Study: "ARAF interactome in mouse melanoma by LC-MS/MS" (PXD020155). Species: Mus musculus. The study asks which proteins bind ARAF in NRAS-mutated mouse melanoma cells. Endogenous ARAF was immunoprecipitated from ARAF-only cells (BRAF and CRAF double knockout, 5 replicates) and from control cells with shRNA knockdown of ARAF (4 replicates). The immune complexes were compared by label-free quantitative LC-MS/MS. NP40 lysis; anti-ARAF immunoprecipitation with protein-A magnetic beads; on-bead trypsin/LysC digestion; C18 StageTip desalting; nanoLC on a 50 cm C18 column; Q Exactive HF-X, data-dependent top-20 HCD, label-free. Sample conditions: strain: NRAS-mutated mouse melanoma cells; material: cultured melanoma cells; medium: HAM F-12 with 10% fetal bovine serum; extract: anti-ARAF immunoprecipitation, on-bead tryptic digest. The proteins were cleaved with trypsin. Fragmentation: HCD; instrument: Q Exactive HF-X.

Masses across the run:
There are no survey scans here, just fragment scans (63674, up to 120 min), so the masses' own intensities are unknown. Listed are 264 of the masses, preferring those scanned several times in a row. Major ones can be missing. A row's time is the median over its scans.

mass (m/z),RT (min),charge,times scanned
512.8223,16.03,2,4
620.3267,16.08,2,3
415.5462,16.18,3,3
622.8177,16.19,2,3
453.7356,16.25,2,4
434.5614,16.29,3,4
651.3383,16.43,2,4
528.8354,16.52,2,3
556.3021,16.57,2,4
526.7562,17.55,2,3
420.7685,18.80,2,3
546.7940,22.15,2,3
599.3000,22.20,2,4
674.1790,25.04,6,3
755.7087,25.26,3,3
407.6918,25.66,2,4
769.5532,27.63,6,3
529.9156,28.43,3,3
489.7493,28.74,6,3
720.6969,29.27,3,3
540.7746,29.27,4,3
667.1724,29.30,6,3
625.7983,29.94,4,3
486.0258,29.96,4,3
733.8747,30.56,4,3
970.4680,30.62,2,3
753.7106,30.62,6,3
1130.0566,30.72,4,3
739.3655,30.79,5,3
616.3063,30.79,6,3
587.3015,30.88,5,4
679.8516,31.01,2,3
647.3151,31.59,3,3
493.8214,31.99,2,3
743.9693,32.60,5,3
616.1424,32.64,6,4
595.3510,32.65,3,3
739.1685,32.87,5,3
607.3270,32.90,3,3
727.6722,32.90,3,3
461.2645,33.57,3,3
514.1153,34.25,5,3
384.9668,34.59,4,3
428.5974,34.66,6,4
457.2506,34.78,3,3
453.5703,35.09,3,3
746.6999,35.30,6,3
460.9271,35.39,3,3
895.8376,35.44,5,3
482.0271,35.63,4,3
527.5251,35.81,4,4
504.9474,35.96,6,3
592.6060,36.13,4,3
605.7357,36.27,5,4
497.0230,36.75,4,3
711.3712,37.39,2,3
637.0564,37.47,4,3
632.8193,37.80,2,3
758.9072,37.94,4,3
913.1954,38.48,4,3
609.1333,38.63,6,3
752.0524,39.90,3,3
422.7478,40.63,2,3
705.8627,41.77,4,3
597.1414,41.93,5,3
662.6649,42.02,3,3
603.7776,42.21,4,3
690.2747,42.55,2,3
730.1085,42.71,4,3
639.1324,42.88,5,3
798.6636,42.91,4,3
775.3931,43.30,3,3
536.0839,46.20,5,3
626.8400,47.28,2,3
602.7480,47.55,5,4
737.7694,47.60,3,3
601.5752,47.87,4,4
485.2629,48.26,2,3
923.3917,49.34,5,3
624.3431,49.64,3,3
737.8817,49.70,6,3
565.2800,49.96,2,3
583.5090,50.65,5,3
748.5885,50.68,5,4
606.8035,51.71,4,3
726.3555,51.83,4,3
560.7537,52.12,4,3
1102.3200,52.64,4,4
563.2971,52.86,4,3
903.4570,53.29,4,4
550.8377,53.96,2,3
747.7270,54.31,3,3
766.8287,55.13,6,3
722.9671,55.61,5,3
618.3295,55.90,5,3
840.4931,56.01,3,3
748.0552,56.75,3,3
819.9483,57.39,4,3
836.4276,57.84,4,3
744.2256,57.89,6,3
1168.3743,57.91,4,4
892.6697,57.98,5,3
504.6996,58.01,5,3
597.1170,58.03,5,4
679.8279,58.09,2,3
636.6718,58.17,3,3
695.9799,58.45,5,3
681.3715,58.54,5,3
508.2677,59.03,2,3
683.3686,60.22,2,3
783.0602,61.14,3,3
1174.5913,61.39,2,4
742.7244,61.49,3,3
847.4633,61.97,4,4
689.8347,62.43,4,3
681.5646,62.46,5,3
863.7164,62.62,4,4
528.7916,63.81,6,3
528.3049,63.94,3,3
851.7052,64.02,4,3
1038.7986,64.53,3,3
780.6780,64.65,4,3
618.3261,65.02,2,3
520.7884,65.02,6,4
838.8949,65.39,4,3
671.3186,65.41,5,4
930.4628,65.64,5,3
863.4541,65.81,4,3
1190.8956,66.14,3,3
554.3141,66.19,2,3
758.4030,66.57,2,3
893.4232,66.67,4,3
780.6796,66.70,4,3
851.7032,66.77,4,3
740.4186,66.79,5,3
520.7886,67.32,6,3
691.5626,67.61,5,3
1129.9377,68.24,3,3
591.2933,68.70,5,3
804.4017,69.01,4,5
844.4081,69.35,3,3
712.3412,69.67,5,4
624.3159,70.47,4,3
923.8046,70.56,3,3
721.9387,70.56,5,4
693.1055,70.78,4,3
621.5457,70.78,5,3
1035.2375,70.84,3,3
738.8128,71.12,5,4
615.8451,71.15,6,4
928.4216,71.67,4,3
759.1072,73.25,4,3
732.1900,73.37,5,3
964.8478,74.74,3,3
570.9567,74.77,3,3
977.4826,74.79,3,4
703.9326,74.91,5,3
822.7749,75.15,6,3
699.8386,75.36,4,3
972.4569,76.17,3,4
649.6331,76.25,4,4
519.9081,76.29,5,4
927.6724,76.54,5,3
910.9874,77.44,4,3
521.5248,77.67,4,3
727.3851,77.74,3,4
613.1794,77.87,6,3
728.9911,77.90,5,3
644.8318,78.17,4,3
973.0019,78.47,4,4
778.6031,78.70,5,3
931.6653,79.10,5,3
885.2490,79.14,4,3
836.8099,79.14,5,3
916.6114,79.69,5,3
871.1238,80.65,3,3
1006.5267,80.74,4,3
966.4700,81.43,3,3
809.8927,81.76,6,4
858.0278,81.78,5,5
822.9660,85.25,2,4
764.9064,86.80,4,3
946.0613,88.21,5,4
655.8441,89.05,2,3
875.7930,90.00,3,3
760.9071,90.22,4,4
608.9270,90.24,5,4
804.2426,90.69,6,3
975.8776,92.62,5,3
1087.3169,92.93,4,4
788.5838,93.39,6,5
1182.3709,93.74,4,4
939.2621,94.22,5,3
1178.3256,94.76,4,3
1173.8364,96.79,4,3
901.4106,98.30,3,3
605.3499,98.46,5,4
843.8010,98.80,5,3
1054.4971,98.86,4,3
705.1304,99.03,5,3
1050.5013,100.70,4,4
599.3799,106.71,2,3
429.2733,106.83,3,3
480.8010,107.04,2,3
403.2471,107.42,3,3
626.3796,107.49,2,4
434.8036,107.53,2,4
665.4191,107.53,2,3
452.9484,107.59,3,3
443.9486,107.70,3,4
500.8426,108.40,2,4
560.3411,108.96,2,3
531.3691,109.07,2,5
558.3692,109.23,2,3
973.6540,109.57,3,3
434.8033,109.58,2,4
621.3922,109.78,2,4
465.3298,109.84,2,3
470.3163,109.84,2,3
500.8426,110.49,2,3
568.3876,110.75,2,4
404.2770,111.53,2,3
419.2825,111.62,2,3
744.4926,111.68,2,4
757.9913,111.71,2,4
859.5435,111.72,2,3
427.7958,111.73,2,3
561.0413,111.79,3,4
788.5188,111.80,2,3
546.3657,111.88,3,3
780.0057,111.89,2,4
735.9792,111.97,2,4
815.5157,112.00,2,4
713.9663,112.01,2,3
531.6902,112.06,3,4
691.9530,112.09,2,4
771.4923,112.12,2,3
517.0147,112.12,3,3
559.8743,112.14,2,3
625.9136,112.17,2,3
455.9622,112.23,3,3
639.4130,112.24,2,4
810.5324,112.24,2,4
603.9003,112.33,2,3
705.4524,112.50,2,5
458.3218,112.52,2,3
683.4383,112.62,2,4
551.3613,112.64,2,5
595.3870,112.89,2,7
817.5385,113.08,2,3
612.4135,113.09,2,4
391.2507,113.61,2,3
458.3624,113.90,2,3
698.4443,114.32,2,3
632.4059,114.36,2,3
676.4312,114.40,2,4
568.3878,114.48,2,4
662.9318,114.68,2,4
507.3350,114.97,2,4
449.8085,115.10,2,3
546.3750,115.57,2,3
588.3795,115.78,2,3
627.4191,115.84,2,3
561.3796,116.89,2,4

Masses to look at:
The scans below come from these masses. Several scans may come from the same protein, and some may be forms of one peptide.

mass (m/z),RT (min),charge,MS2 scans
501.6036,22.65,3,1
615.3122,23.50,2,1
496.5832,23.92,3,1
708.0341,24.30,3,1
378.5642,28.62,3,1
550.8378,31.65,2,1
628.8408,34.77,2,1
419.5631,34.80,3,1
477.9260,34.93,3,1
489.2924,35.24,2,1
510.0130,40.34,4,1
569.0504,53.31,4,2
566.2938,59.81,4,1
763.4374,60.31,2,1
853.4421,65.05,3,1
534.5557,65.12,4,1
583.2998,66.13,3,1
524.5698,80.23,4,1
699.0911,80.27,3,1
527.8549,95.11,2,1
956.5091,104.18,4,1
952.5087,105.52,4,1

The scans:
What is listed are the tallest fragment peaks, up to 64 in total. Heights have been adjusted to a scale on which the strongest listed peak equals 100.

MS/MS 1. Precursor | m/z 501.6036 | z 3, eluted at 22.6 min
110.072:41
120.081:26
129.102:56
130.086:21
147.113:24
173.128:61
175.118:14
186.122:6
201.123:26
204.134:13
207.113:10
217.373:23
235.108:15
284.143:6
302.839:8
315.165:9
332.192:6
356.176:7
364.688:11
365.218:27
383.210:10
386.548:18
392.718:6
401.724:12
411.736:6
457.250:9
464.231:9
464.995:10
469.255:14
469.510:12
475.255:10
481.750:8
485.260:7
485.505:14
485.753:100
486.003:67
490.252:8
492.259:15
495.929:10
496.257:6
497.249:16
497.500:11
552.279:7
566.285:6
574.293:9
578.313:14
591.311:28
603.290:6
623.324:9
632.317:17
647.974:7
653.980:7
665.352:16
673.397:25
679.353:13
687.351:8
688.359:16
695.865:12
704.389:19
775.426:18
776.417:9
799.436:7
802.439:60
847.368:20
Match: KEVYAHAGTTLQGK (99%)
Interpreted peaks: imm. H (110.072), y1-H2O (129.102), y1-NH3 (130.086), y1 (147.113), y2-H2O (186.122), y2 (204.134), y3-NH3 (315.165), y3 (332.192), b6-NH3 2+ (356.176), b6 2+ (364.688), y10 2+ (492.259), precursor-NH3 3+ (495.929), b5-NH3 (574.293), b5 (591.311), y12 2+ (623.324), y7 (704.389), y8 (775.426)

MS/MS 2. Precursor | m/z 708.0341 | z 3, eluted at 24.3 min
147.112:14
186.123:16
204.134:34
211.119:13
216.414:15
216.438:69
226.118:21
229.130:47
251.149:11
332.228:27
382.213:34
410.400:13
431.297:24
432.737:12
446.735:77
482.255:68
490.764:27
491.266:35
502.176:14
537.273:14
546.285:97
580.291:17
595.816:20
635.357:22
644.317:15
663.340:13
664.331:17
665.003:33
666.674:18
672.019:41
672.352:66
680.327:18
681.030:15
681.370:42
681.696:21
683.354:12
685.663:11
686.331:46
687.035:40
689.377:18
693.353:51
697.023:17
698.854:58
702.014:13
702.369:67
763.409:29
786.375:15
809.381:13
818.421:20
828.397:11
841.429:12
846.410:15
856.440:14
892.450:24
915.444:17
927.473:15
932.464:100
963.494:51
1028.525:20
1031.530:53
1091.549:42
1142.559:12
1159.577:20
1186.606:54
Match: LHREVQEAQVNEEEVKGK (99%)
Interpreted peaks: y1 (147.112), y2-H2O (186.123), y2 (204.134), b2 (251.149), y3 (332.228), b6 2+ (382.213), y4 (431.297), b7 2+ (446.735), b8 2+ (482.255), internal-NEEE (502.176), b9-H2O 2+ (537.273), b9 2+ (546.285), y10 2+ (580.291), b10 2+ (595.816), b5 (635.357), b11-NH3 2+ (644.317), y6-NH3 (672.352), y12 2+ (680.327), y6 (689.377), precursor-H2O 3+ (702.014), precursor-NH3 3+ (702.369), b6 (763.409), y7 (818.421), b14 2+ (846.410), b7 (892.450), y8-NH3 (915.444), y16-H2O 2+ (927.473), y8 (932.464), b8 (963.494), y9 (1031.530), b9 (1091.549), y10-NH3 (1142.559), y10 (1159.577)

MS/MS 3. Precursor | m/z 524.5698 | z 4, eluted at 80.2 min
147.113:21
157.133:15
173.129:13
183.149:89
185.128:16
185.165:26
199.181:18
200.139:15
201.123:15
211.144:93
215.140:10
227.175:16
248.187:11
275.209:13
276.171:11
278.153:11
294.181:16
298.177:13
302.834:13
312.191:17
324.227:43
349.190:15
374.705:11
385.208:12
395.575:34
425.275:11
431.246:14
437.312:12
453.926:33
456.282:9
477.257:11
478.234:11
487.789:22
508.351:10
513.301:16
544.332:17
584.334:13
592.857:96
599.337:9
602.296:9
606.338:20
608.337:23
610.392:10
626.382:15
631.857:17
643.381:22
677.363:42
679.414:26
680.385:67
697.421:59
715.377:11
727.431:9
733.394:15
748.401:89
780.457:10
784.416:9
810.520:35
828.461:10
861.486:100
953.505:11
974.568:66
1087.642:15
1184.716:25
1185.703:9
Match: LAKPLSSLTPLILAAKEAMK (99%)
Interpreted peaks: y1 (147.113), a2 (157.133), internal-LS-CO (173.129), internal-PL-CO (183.149), b2 (185.128), internal-LI-CO (199.181), internal-AK (200.139), internal-LS (201.123), internal-PL (211.144), internal-LT (215.140), internal-LI (227.175), y2 (278.153), internal-LTP-H2O (294.181), internal-PLS (298.177), internal-LTP (312.191), internal-PLI (324.227), y3 (349.190), y7 2+ (374.705), internal-PLSS (385.208), y11 3+ (395.575), internal-LTPL (425.275), y8 2+ (431.246), internal-PLIL (437.312), b9 2+ (456.282), y4 (478.234), y9 2+ (487.789), internal-PLILA (508.351), y10 2+ (544.332), y11 2+ (592.857), internal-PLSSLT (599.337), b6 (610.392), y12 2+ (643.381), y6 (677.363), b7-H2O (679.414), b7 (697.421), y7 (748.401), y8 (861.486), y9 (974.568), y11 (1184.716)

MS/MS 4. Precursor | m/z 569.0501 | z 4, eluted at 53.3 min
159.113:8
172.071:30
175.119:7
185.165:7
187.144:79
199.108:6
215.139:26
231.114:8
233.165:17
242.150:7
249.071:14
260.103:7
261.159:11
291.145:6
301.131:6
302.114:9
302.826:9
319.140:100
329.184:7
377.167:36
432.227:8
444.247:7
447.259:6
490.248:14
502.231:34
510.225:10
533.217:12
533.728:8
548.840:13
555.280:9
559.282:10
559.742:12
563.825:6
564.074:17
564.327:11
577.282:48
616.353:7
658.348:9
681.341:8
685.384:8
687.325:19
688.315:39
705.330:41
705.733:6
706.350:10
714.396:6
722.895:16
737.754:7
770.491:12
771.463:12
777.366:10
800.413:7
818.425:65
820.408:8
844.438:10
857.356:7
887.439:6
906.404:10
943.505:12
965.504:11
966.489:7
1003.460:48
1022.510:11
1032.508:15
Match: TLVSVTKEGLELPEDEEEKK (90%)
Interpreted peaks: a2 (187.144), b2 (215.139), y8 2+ (502.231), y6 (777.366), y15 2+ (887.439), y7 (906.404), y8 (1003.460)

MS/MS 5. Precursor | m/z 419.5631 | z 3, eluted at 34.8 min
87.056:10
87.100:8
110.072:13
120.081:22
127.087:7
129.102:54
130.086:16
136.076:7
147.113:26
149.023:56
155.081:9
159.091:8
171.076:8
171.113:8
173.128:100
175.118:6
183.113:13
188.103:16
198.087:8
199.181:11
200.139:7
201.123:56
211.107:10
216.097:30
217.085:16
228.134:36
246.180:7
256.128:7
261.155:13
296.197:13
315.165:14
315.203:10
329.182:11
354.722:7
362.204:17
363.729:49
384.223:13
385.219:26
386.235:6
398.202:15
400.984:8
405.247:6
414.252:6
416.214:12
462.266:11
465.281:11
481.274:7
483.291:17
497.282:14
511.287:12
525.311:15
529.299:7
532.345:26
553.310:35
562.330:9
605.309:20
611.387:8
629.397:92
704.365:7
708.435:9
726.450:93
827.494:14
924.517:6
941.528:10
Match: RVEPAVGWTGGK (99%)
Interpreted peaks: b2-NH3 2+ (120.081), y1-H2O (129.102), y1-NH3 (130.086), y1 (147.113), imm. W (159.091), y3 (261.155), y4 (362.204), b3 (385.219), a5 (525.311), b5 (553.310), y6 (605.309), y7 (704.365)
Another precursor seems to contribute: ISLNTPPGTKVK, 3+, precursor 418.92. Ions: b2 (201.123), y2 (246.180), b5 (529.299), y5 (532.345), y6 (629.397), y7 (726.450), y8 (827.494)

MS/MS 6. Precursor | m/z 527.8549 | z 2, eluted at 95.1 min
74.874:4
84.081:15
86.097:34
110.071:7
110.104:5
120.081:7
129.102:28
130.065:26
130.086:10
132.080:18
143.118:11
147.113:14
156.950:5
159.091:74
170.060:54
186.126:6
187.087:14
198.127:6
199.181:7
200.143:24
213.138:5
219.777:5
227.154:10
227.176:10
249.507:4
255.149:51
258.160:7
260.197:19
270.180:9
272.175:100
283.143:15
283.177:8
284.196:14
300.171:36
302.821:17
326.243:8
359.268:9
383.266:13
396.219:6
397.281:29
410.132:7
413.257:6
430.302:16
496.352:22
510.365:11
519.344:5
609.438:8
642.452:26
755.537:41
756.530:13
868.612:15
Match: WLLLVAVLK (99%)
Interpreted peaks: imm. K-NH3 (84.081), imm. L/I (86.097), y1-H2O (129.102), y1-NH3 (130.086), y1 (147.113), imm. W (159.091), internal-LL-CO (199.181), internal-LL (227.176), y2 (260.197), internal-VAV (270.180), a2 (272.175), internal-LVA (284.196), b2 (300.171), internal-LLV (326.243), y3 (359.268), internal-LVAV (383.266), internal-LLVA (397.281), b3 (413.257), y4 (430.302), precursor-NH3 2+ (519.344), y6 (642.452), y7 (755.537), y8 (868.612)

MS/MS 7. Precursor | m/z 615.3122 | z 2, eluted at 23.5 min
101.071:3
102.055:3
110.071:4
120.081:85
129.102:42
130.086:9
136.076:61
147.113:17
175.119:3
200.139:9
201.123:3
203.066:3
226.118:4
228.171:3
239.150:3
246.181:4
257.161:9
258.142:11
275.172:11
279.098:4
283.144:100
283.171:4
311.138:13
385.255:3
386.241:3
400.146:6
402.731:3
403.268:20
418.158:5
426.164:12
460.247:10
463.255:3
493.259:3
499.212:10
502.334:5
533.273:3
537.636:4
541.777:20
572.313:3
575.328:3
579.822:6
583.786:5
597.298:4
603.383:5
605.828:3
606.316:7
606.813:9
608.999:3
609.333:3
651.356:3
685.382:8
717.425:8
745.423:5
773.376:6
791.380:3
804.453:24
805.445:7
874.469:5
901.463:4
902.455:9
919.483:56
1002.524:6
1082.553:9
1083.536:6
Match: FYDSNTVKQK (99%)
Interpreted peaks: imm. Q (101.071), imm. F (120.081), y1-H2O (129.102), y1-NH3 (130.086), imm. Y (136.076), y1 (147.113), internal-TV (201.123), internal-DS (203.066), internal-VK (228.171), y2-H2O (257.161), y2-NH3 (258.142), y2 (275.172), internal-YD (279.098), a2 (283.144), b2 (311.138), y3-H2O (385.255), y3-NH3 (386.241), y7 2+ (402.731), y3 (403.268), internal-DSNT (418.158), b3 (426.164), y8 2+ (460.247), y4 (502.334), y9-NH3 2+ (533.273), y9 2+ (541.777), y5 (603.383), precursor-H2O 2+ (606.316), precursor-H2O 2+ iso1 (606.813), y6 (717.425), y7 (804.453), y8-H2O (901.463), y8-NH3 (902.455), y8 (919.483), y9 (1082.553)

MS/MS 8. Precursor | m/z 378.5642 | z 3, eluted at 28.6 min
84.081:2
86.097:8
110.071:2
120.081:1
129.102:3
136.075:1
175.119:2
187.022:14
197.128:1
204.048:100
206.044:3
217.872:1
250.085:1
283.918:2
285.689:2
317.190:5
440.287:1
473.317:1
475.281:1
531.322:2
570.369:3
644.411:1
Match: LAHELPGIKR (90%)
Interpreted peaks: imm. K-NH3 (84.081), imm. L/I (86.097), imm. H (110.071), y1 (175.119), y5 2+ (285.689), y8 3+ (317.190), y4 (473.317), y8 2+ (475.281), y5 (570.369)

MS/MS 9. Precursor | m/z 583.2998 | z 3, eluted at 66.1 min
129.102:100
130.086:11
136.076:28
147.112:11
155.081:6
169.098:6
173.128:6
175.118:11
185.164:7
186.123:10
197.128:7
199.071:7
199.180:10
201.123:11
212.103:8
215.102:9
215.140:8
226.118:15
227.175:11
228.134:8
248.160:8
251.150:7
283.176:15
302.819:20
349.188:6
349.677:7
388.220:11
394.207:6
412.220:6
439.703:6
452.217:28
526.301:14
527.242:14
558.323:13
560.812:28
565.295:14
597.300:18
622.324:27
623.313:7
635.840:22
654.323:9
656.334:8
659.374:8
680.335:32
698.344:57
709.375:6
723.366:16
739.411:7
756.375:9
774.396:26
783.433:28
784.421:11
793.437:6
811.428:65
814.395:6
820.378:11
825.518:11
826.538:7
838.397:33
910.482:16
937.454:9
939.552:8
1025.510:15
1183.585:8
Match: [-17.0265]-QDRTLTIVDTGIGM[+15.9949]TK (99%)
Interpreted peaks: y1-H2O (129.102), y1-NH3 (130.086), y1 (147.112), internal-TL-H2O (197.128), a2 (199.071), internal-VD (215.102), internal-TL (215.140), internal-GIG (228.134), y2 (248.160), b6 2+ (349.677), y4-CH4SO (388.220), y4 (452.217), y6-CH4SO (558.323), y5 (565.295), b5 (597.300), y6 (622.324), y7-CH4SO (659.374), b6-H2O (680.335), b6 (698.344), y7 (723.366), y8-CH4SO (774.396), a7 (783.433), b7 (811.428), y8-H2O (820.378), y8 (838.397), b8 (910.482), y9 (937.454), b9 (1025.510), b11 (1183.585)

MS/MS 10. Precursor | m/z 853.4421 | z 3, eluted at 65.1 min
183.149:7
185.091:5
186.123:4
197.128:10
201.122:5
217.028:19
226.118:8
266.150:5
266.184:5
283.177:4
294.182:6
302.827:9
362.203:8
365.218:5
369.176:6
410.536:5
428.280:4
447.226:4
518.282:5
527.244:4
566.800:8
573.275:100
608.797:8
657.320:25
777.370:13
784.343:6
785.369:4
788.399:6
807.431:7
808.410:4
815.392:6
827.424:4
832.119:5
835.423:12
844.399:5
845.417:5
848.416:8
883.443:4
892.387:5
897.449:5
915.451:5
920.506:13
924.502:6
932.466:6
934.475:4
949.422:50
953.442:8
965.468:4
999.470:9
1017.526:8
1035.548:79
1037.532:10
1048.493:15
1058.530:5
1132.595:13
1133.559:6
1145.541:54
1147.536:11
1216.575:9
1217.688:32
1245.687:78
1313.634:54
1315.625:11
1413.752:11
Match: SIYTRSVIDPIPAPVGDSNVDSGAK (99%)
Interpreted peaks: internal-PV (197.128), b2 (201.122), internal-PAP (266.150), y4 (362.203), internal-PAPV (365.218), internal-PVGD (369.176), b4-H2O (447.226), b9 2+ (518.282), b10 2+ (566.800), y12 2+ (573.275), y13 2+ (608.797), y14 2+ (657.320), y8 (777.370), b7 (807.431), y9 (892.387), b8 (920.506), y10 (949.422), b9-H2O (1017.526), b9 (1035.548), y11 (1048.493), b10 (1132.595), b22-H2O 2+ (1133.559), y12 (1145.541), y13 (1216.575), a11 (1217.688), b11 (1245.687), y14 (1313.634), b13 (1413.752)

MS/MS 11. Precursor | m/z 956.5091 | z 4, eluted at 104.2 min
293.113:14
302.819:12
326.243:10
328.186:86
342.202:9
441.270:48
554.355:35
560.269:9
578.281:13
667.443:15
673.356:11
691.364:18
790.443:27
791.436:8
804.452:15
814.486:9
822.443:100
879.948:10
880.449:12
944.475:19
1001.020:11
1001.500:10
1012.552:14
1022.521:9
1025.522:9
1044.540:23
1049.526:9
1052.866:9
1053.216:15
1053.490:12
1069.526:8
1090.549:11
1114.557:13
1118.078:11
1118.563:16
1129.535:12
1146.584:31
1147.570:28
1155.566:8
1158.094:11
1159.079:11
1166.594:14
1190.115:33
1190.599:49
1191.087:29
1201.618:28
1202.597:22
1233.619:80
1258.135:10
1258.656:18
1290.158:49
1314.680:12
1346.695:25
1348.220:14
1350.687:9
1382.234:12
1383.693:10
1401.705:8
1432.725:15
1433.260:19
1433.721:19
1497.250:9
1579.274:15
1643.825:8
Match: DLVILLYETALLSSGFSLEDPQTHANRIYRM[+15.9949]IK (99%)
Interpreted peaks: internal-YE (293.113), internal-LVI (326.243), b3 (328.186), b4 (441.270), b5 (554.355), b6 (667.443), y13-CH4SO 2+ (790.443), y13 2+ (822.443), y14 2+ (879.948), y14 2+ iso1 (880.449), y15 2+ (944.475), y16 2+ (1001.020), y17 2+ (1044.540), y27 3+ (1052.866), y28 3+ (1090.549), y18 2+ (1118.078), y19 2+ (1146.584), y20-CH4SO 2+ (1158.094), y20 2+ (1190.115), y21-CH4SO 2+ (1201.618), y21 2+ (1233.619), y22 2+ (1290.158), y23 2+ (1346.695), y24 2+ (1382.234), y25 2+ (1432.725), y26 2+ (1497.250)

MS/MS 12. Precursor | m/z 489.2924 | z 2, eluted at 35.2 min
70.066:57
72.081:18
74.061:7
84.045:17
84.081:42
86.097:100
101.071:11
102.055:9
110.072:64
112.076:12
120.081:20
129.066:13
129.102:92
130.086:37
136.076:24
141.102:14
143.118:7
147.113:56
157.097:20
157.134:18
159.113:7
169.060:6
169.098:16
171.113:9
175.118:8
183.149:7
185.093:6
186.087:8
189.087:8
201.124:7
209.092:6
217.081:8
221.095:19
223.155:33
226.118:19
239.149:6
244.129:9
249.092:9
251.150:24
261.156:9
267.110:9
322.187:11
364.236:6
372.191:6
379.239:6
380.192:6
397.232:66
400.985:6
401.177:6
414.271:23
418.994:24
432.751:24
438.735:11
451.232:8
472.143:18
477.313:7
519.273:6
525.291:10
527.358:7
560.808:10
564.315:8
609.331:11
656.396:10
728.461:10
Match: LAHELPGIK (99%)
Interpreted peaks: imm. P (70.066), imm. E-H2O (84.045), imm. K-NH3 (84.081), imm. L/I (86.097), imm. E (102.055), imm. H (110.072), y1-H2O (129.102), y1-NH3 (130.086), internal-GI-CO (143.118), y1 (147.113), a2 (157.134), internal-GI (171.113), b4 2+ (226.118), internal-HE (267.110), b3 (322.187), internal-HEL (380.192), y7 2+ (397.232), y4 (414.271), y8 2+ (432.751), b4 (451.232), y5 (527.358), b5 (564.315), y6 (656.396)

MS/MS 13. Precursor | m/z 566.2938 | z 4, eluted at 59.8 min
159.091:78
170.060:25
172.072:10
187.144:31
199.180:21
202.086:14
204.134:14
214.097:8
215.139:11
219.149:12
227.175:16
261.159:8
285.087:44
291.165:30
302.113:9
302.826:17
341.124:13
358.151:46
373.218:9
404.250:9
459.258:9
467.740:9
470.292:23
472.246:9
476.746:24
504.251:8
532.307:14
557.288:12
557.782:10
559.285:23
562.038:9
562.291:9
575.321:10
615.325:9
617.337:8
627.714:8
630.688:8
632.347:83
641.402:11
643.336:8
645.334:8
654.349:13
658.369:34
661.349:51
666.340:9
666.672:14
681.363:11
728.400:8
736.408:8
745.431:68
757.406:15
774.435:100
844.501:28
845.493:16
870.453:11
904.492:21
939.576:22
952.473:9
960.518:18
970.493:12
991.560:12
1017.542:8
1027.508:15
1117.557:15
Match: WDPARLNESTTFVLGSRANK (90%)
Interpreted peaks: imm. W (159.091), y2 (261.159), b2 (302.113), y7 2+ (373.218), precursor-NH3 4+ (562.038), precursor-NH3 4+ iso1 (562.291), y5 (575.321), y6-NH3 (615.325), y6 (632.347), y18 3+ (654.349), internal-PARLNE (681.363), y7-NH3 (728.400), y7 (745.431), y8 (844.501), y9 (991.560)

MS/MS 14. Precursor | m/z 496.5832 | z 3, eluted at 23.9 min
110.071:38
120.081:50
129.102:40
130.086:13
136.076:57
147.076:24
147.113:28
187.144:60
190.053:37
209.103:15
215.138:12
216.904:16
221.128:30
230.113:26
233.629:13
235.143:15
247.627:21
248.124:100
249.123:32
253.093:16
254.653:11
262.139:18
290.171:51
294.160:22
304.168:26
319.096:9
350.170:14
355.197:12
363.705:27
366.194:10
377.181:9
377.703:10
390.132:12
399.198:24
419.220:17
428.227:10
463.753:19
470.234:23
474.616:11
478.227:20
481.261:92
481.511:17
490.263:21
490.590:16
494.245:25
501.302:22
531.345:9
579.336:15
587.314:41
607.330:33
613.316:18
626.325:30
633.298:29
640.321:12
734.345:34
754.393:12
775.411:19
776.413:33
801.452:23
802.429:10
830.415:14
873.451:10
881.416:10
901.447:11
Match: AHREIFTYAHDK (99%)
Interpreted peaks: imm. H (110.071), imm. F (120.081), y1-H2O (129.102), y1-NH3 (130.086), imm. Y (136.076), y1 (147.113), b2 (209.103), b4 2+ (247.627), y2 (262.139), b5 2+ (304.168), b6 2+ (377.703), y3 (399.198), b7-H2O 2+ (419.220), b7 2+ (428.227), y4 (470.234), b4 (494.245), a5 (579.336), b5 (607.330), y5 (633.298), y10 2+ (640.321), y6 (734.345), b6 (754.393), y7 (881.416)

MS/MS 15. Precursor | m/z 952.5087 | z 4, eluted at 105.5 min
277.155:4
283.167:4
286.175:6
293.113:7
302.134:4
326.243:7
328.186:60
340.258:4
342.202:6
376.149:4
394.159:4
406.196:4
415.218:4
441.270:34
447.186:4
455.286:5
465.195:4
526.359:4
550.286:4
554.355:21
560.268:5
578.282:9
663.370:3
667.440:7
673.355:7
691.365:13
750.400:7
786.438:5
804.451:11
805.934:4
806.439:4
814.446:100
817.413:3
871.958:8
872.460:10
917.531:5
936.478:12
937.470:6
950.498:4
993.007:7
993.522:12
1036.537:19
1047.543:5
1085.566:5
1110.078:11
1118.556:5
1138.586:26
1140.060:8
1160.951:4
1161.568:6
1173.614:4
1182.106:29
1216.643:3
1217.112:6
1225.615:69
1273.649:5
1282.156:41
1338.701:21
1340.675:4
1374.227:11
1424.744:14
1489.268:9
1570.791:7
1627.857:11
Relative to scan 11, the neutral mass is about 16.00 Da lighter. The peaks in common include scan 11's b3, b4, b5 and b6. Shifted by that mass, divided by the ion's charge: that scan's y13 2+ to 814.446, y14 2+ to 871.958, y15 2+ to 936.478, y17 2+ to 1036.537, y18 2+ to 1110.078.
Match: DLVILLYETALLSSGFSLEDPQTHANRIYRMIK (99%)
Interpreted peaks: internal-LY (277.155), internal-TAL (286.175), internal-YE (293.113), internal-ETA (302.134), internal-LVI (326.243), b3 (328.186), internal-ILL (340.258), internal-YET-H2O (376.149), internal-YET (394.159), internal-LYE (406.196), internal-ETAL (415.218), b4 (441.270), internal-YETA (465.195), a5 (526.359), b5 (554.355), b6 (667.440), y17 3+ (691.365), y13-NH3 2+ (805.934), y13-NH3 2+ iso1 (806.439), y13 2+ (814.446), y21 3+ (817.413), y14 2+ (871.958), y14 2+ iso1 (872.460), y15 2+ (936.478), y17 2+ (1036.537), y27 3+ (1047.543), y18 2+ (1110.078), y19 2+ (1138.586), y20 2+ (1182.106), y21-NH3 2+ (1217.112), y21 2+ (1225.615), y22-NH3 2+ (1273.649), y22 2+ (1282.156), y23 2+ (1338.701), y24 2+ (1374.227), y25 2+ (1424.744), y26 2+ (1489.268), y27 2+ (1570.791)

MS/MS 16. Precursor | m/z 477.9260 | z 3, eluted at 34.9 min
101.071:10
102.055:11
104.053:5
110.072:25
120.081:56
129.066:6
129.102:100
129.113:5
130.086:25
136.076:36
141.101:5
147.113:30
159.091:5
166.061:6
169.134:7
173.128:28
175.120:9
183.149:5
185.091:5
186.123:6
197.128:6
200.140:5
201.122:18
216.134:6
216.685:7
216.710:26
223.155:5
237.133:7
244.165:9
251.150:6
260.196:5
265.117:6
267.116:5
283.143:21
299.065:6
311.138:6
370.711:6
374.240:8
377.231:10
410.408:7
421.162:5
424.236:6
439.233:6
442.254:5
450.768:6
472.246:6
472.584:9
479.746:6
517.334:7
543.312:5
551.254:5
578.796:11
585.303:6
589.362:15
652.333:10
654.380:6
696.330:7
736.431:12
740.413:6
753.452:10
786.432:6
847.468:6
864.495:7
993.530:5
Match: KFYEQFSKNIK (99%)
Interpreted peaks: imm. Q (101.071), imm. E (102.055), imm. F (120.081), y1-H2O (129.102), y1-NH3 (130.086), imm. Y (136.076), y1 (147.113), y2 (260.196), y3 (374.240), y7-NH3 2+ (424.236), b3 (439.233), precursor-NH3 3+ (472.246), precursor-NH3 3+ iso1 (472.584), b4-NH3 (551.254), y9 2+ (578.796), y5 (589.362), y10 2+ (652.333), b5 (696.330), y6 (736.431), y7-NH3 (847.468), y7 (864.495), y8 (993.530)

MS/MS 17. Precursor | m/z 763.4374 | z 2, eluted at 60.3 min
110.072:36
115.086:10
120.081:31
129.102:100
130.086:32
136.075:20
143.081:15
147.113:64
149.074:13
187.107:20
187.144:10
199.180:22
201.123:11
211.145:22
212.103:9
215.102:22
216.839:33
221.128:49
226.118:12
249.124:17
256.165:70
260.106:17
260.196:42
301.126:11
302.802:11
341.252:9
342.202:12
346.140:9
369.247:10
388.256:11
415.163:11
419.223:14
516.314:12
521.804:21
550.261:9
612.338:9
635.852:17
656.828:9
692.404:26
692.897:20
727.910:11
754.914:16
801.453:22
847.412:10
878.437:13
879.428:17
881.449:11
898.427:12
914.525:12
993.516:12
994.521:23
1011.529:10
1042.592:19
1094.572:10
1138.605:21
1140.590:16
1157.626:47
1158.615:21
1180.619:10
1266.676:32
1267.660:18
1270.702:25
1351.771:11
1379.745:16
Match: AALLDQIREGAQLK (99%)
Interpreted peaks: a2 (115.086), y1-H2O (129.102), y1-NH3 (130.086), b2 (143.081), y1 (147.113), b3 (256.165), y2 (260.196), a4 (341.252), internal-LLD (342.202), b4 (369.247), y3 (388.256), y5 (516.314), y9 2+ (521.804), b6 (612.338), y11 2+ (635.852), y12 2+ (692.404), y13 2+ (727.910), precursor-NH3 2+ (754.914), y7 (801.453), y8 (914.525), y9 (1042.592), b11 (1138.605), y10-NH3 (1140.590), y10 (1157.626), b12 (1266.676), y11 (1270.702), a13 (1351.771), b13 (1379.745)

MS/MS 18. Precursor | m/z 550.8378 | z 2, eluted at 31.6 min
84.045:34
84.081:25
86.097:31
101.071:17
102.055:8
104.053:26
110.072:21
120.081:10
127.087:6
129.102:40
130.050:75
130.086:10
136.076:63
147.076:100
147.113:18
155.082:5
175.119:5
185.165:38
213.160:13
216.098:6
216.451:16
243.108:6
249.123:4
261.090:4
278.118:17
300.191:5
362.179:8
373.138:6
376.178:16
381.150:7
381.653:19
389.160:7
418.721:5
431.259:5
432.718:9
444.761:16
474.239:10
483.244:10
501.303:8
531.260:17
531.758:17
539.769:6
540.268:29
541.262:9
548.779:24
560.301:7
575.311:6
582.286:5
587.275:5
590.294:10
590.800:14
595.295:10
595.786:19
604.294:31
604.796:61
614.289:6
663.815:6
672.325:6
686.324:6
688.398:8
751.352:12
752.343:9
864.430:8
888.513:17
Match: VISLKEANVK (99%)
Interpreted peaks: imm. E-H2O (84.045), imm. K-NH3 (84.081), imm. L/I (86.097), imm. E (102.055), y1-H2O (129.102), y1-NH3 (130.086), y1 (147.113), a2 (185.165), b2 (213.160), b3 (300.191), y4 (431.259), y8 2+ (444.761), y9 2+ (501.303), y5 (560.301), y6 (688.398), y8 (888.513)

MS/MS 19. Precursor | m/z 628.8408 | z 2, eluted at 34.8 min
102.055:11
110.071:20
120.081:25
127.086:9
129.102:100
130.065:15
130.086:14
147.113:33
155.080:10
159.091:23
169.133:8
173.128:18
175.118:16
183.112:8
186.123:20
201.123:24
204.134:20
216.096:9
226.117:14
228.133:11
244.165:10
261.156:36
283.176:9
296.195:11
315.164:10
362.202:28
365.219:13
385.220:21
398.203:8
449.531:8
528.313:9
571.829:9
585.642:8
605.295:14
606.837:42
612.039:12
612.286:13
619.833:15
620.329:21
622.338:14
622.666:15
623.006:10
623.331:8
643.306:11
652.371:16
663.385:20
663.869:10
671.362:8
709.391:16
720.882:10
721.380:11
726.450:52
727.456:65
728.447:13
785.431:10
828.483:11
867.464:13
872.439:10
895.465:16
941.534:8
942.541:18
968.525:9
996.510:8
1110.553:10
The same neutral mass as scan 5, in a different charge state and at about the same time. The peaks in common include that scan's b3, y1, y3, y4 and y6.
Match: RVEPAVGWTGGK (99%)
Interpreted peaks: imm. E (102.055), y1-H2O (129.102), y1-NH3 (130.086), y1 (147.113), imm. W (159.091), y2-H2O (186.123), y2 (204.134), internal-TGG (216.096), internal-AVG (228.133), y3 (261.156), y4 (362.202), b3 (385.220), y6 (605.295), precursor-H2O 2+ (619.833), precursor-NH3 2+ (620.329), b6 (652.371), b7 (709.391), y9 (872.439), b8 (895.465), a9 (968.525), b9 (996.510), b11 (1110.553)

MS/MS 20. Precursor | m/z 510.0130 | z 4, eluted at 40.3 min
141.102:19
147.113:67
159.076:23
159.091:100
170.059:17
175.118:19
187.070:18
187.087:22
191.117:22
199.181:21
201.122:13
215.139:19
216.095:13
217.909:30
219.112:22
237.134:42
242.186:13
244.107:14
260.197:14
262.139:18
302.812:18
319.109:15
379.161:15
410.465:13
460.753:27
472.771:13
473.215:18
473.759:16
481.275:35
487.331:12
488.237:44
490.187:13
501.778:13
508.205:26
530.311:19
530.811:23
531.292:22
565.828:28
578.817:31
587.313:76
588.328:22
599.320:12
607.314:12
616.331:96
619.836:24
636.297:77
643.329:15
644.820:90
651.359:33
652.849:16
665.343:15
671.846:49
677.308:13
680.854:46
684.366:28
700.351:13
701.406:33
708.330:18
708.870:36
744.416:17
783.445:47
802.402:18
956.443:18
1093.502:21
Match: no reliable match

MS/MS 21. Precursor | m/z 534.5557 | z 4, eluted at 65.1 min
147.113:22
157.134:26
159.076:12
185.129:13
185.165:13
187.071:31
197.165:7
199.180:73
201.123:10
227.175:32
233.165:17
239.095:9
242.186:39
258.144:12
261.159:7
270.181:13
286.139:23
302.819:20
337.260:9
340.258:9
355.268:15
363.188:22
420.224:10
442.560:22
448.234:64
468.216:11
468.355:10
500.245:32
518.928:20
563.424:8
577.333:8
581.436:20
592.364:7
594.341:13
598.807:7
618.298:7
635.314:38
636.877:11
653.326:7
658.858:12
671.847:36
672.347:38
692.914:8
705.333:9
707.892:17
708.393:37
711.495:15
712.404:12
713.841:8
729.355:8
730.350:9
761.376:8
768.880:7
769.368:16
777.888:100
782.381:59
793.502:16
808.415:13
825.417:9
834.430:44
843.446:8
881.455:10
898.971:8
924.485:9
Match: LLLKLPDLRTLNNMHSEK (99%)
Interpreted peaks: y1 (147.113), a2 (199.180), b2 (227.175), internal-LK (242.186), y2-H2O (258.144), b3 (340.258), internal-LLK (355.268), y3 (363.188), y11 3+ (448.234), b4 (468.355), y4 (500.245), y13 3+ (518.928), b5-H2O (563.424), b5 (581.436), y11 2+ (671.847), y11 2+ iso1 (672.347), precursor 3+ (712.404), y12 2+ (729.355), y13-H2O 2+ (768.880), y13-NH3 2+ (769.368), y13 2+ (777.888), y14-H2O 2+ (825.417), y14 2+ (834.430)

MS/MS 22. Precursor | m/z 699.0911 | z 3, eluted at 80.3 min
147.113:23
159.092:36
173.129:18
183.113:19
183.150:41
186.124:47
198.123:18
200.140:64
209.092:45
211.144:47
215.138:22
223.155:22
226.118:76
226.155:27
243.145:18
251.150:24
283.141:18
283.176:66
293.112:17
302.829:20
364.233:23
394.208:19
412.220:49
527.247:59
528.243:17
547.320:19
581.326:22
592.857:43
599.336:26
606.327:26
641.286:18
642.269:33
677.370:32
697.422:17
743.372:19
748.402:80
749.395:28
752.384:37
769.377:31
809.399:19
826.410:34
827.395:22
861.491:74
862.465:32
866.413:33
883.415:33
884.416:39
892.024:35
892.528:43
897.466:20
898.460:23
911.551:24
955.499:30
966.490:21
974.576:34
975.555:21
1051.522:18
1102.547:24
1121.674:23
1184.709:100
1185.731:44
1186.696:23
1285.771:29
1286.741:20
The same neutral mass as scan 3, in a different charge state and at about the same time. Shared peaks include scan 3's b7, y1, y6, y7, y8, y9, y11 and y11 2+.
Match: LAKPLSSLTPLILAAKEAMK (99%)
Interpreted peaks: y1 (147.113), y11 2+ (592.857), internal-PLSSLT (599.336), y5 (606.327), y6 (677.370), b7 (697.422), y7 (748.402), y8 (861.491), y17 2+ (892.024), y17 2+ iso1 (892.528), b9 (911.551), y9 (974.576), b11 (1121.674), y11 (1184.709), y12 (1285.771)

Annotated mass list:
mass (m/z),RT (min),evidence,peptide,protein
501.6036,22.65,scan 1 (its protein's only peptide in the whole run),KEVYAHAGTTLQGK,Klhl22 (rests on one peptide)
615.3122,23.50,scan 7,FYDSNTVKQK,Pak2
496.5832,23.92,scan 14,AHREIFTYAHDK,Nr1d1
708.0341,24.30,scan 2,LHREVQEAQVNEEEVKGK,Rassf8
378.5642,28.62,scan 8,LAHELPGIKR,Dnttip1
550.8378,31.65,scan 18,VISLKEANVK,Tomm70
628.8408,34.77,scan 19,RVEPAVGWTGGK,Cpsf1
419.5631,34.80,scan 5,RVEPAVGWTGGK,Cpsf1
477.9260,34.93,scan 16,KFYEQFSKNIK,Hsp90aa1
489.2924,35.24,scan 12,LAHELPGIK,Dnttip1
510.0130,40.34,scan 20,unlabelled,-
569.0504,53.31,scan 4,TLVSVTKEGLELPEDEEEKK,Hsp90aa1
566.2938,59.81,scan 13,WDPARLNESTTFVLGSRANK,Dnttip1
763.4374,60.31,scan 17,AALLDQIREGAQLK,Wasl
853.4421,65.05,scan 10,SIYTRSVIDPIPAPVGDSNVDSGAK,Pak2
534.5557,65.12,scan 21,LLLKLPDLRTLNNMHSEK,Nr1d1
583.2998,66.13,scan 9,[-17.0265]-QDRTLTIVDTGIGM[+15.9949]TK,Hsp90aa1
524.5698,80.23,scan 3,LAKPLSSLTPLILAAKEAMK,Pak2
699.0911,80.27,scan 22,LAKPLSSLTPLILAAKEAMK,Pak2
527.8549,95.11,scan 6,WLLLVAVLK,-
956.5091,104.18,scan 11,DLVILLYETALLSSGFSLEDPQTHANRIYRM[+15.9949]IK,Hsp90aa1
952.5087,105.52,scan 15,DLVILLYETALLSSGFSLEDPQTHANRIYRMIK,Hsp90aa1

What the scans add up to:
- Scans 3, 7, 10 and 22: 3 peptides of Serine/threonine-protein kinase PAK 2 (Pak2, Q8CIN4). These scans cover residues 129-138, 192-216 and 502-521 of its 524 residues.
- Scans 4, 9, 11, 15 and 16: 4 peptides of Heat shock protein HSP 90-alpha (Hsp90aa1, P07901). These scans cover residues 85-100, 437-447, 541-560 and 662-694 of its 733 residues.
- Scans 8, 12 and 13: 3 peptides of Deoxynucleotidyltransferase terminal-interacting protein 1 (Dnttip1, Q99LB0). These scans cover residues 139-148 and 201-220 of its 328 residues.
- Scans 14 and 21: 2 peptides of Nuclear receptor subfamily 1 group D member 1 (Nr1d1, Q3UV55). These scans cover residues 296-307 and 589-606 of its 615 residues.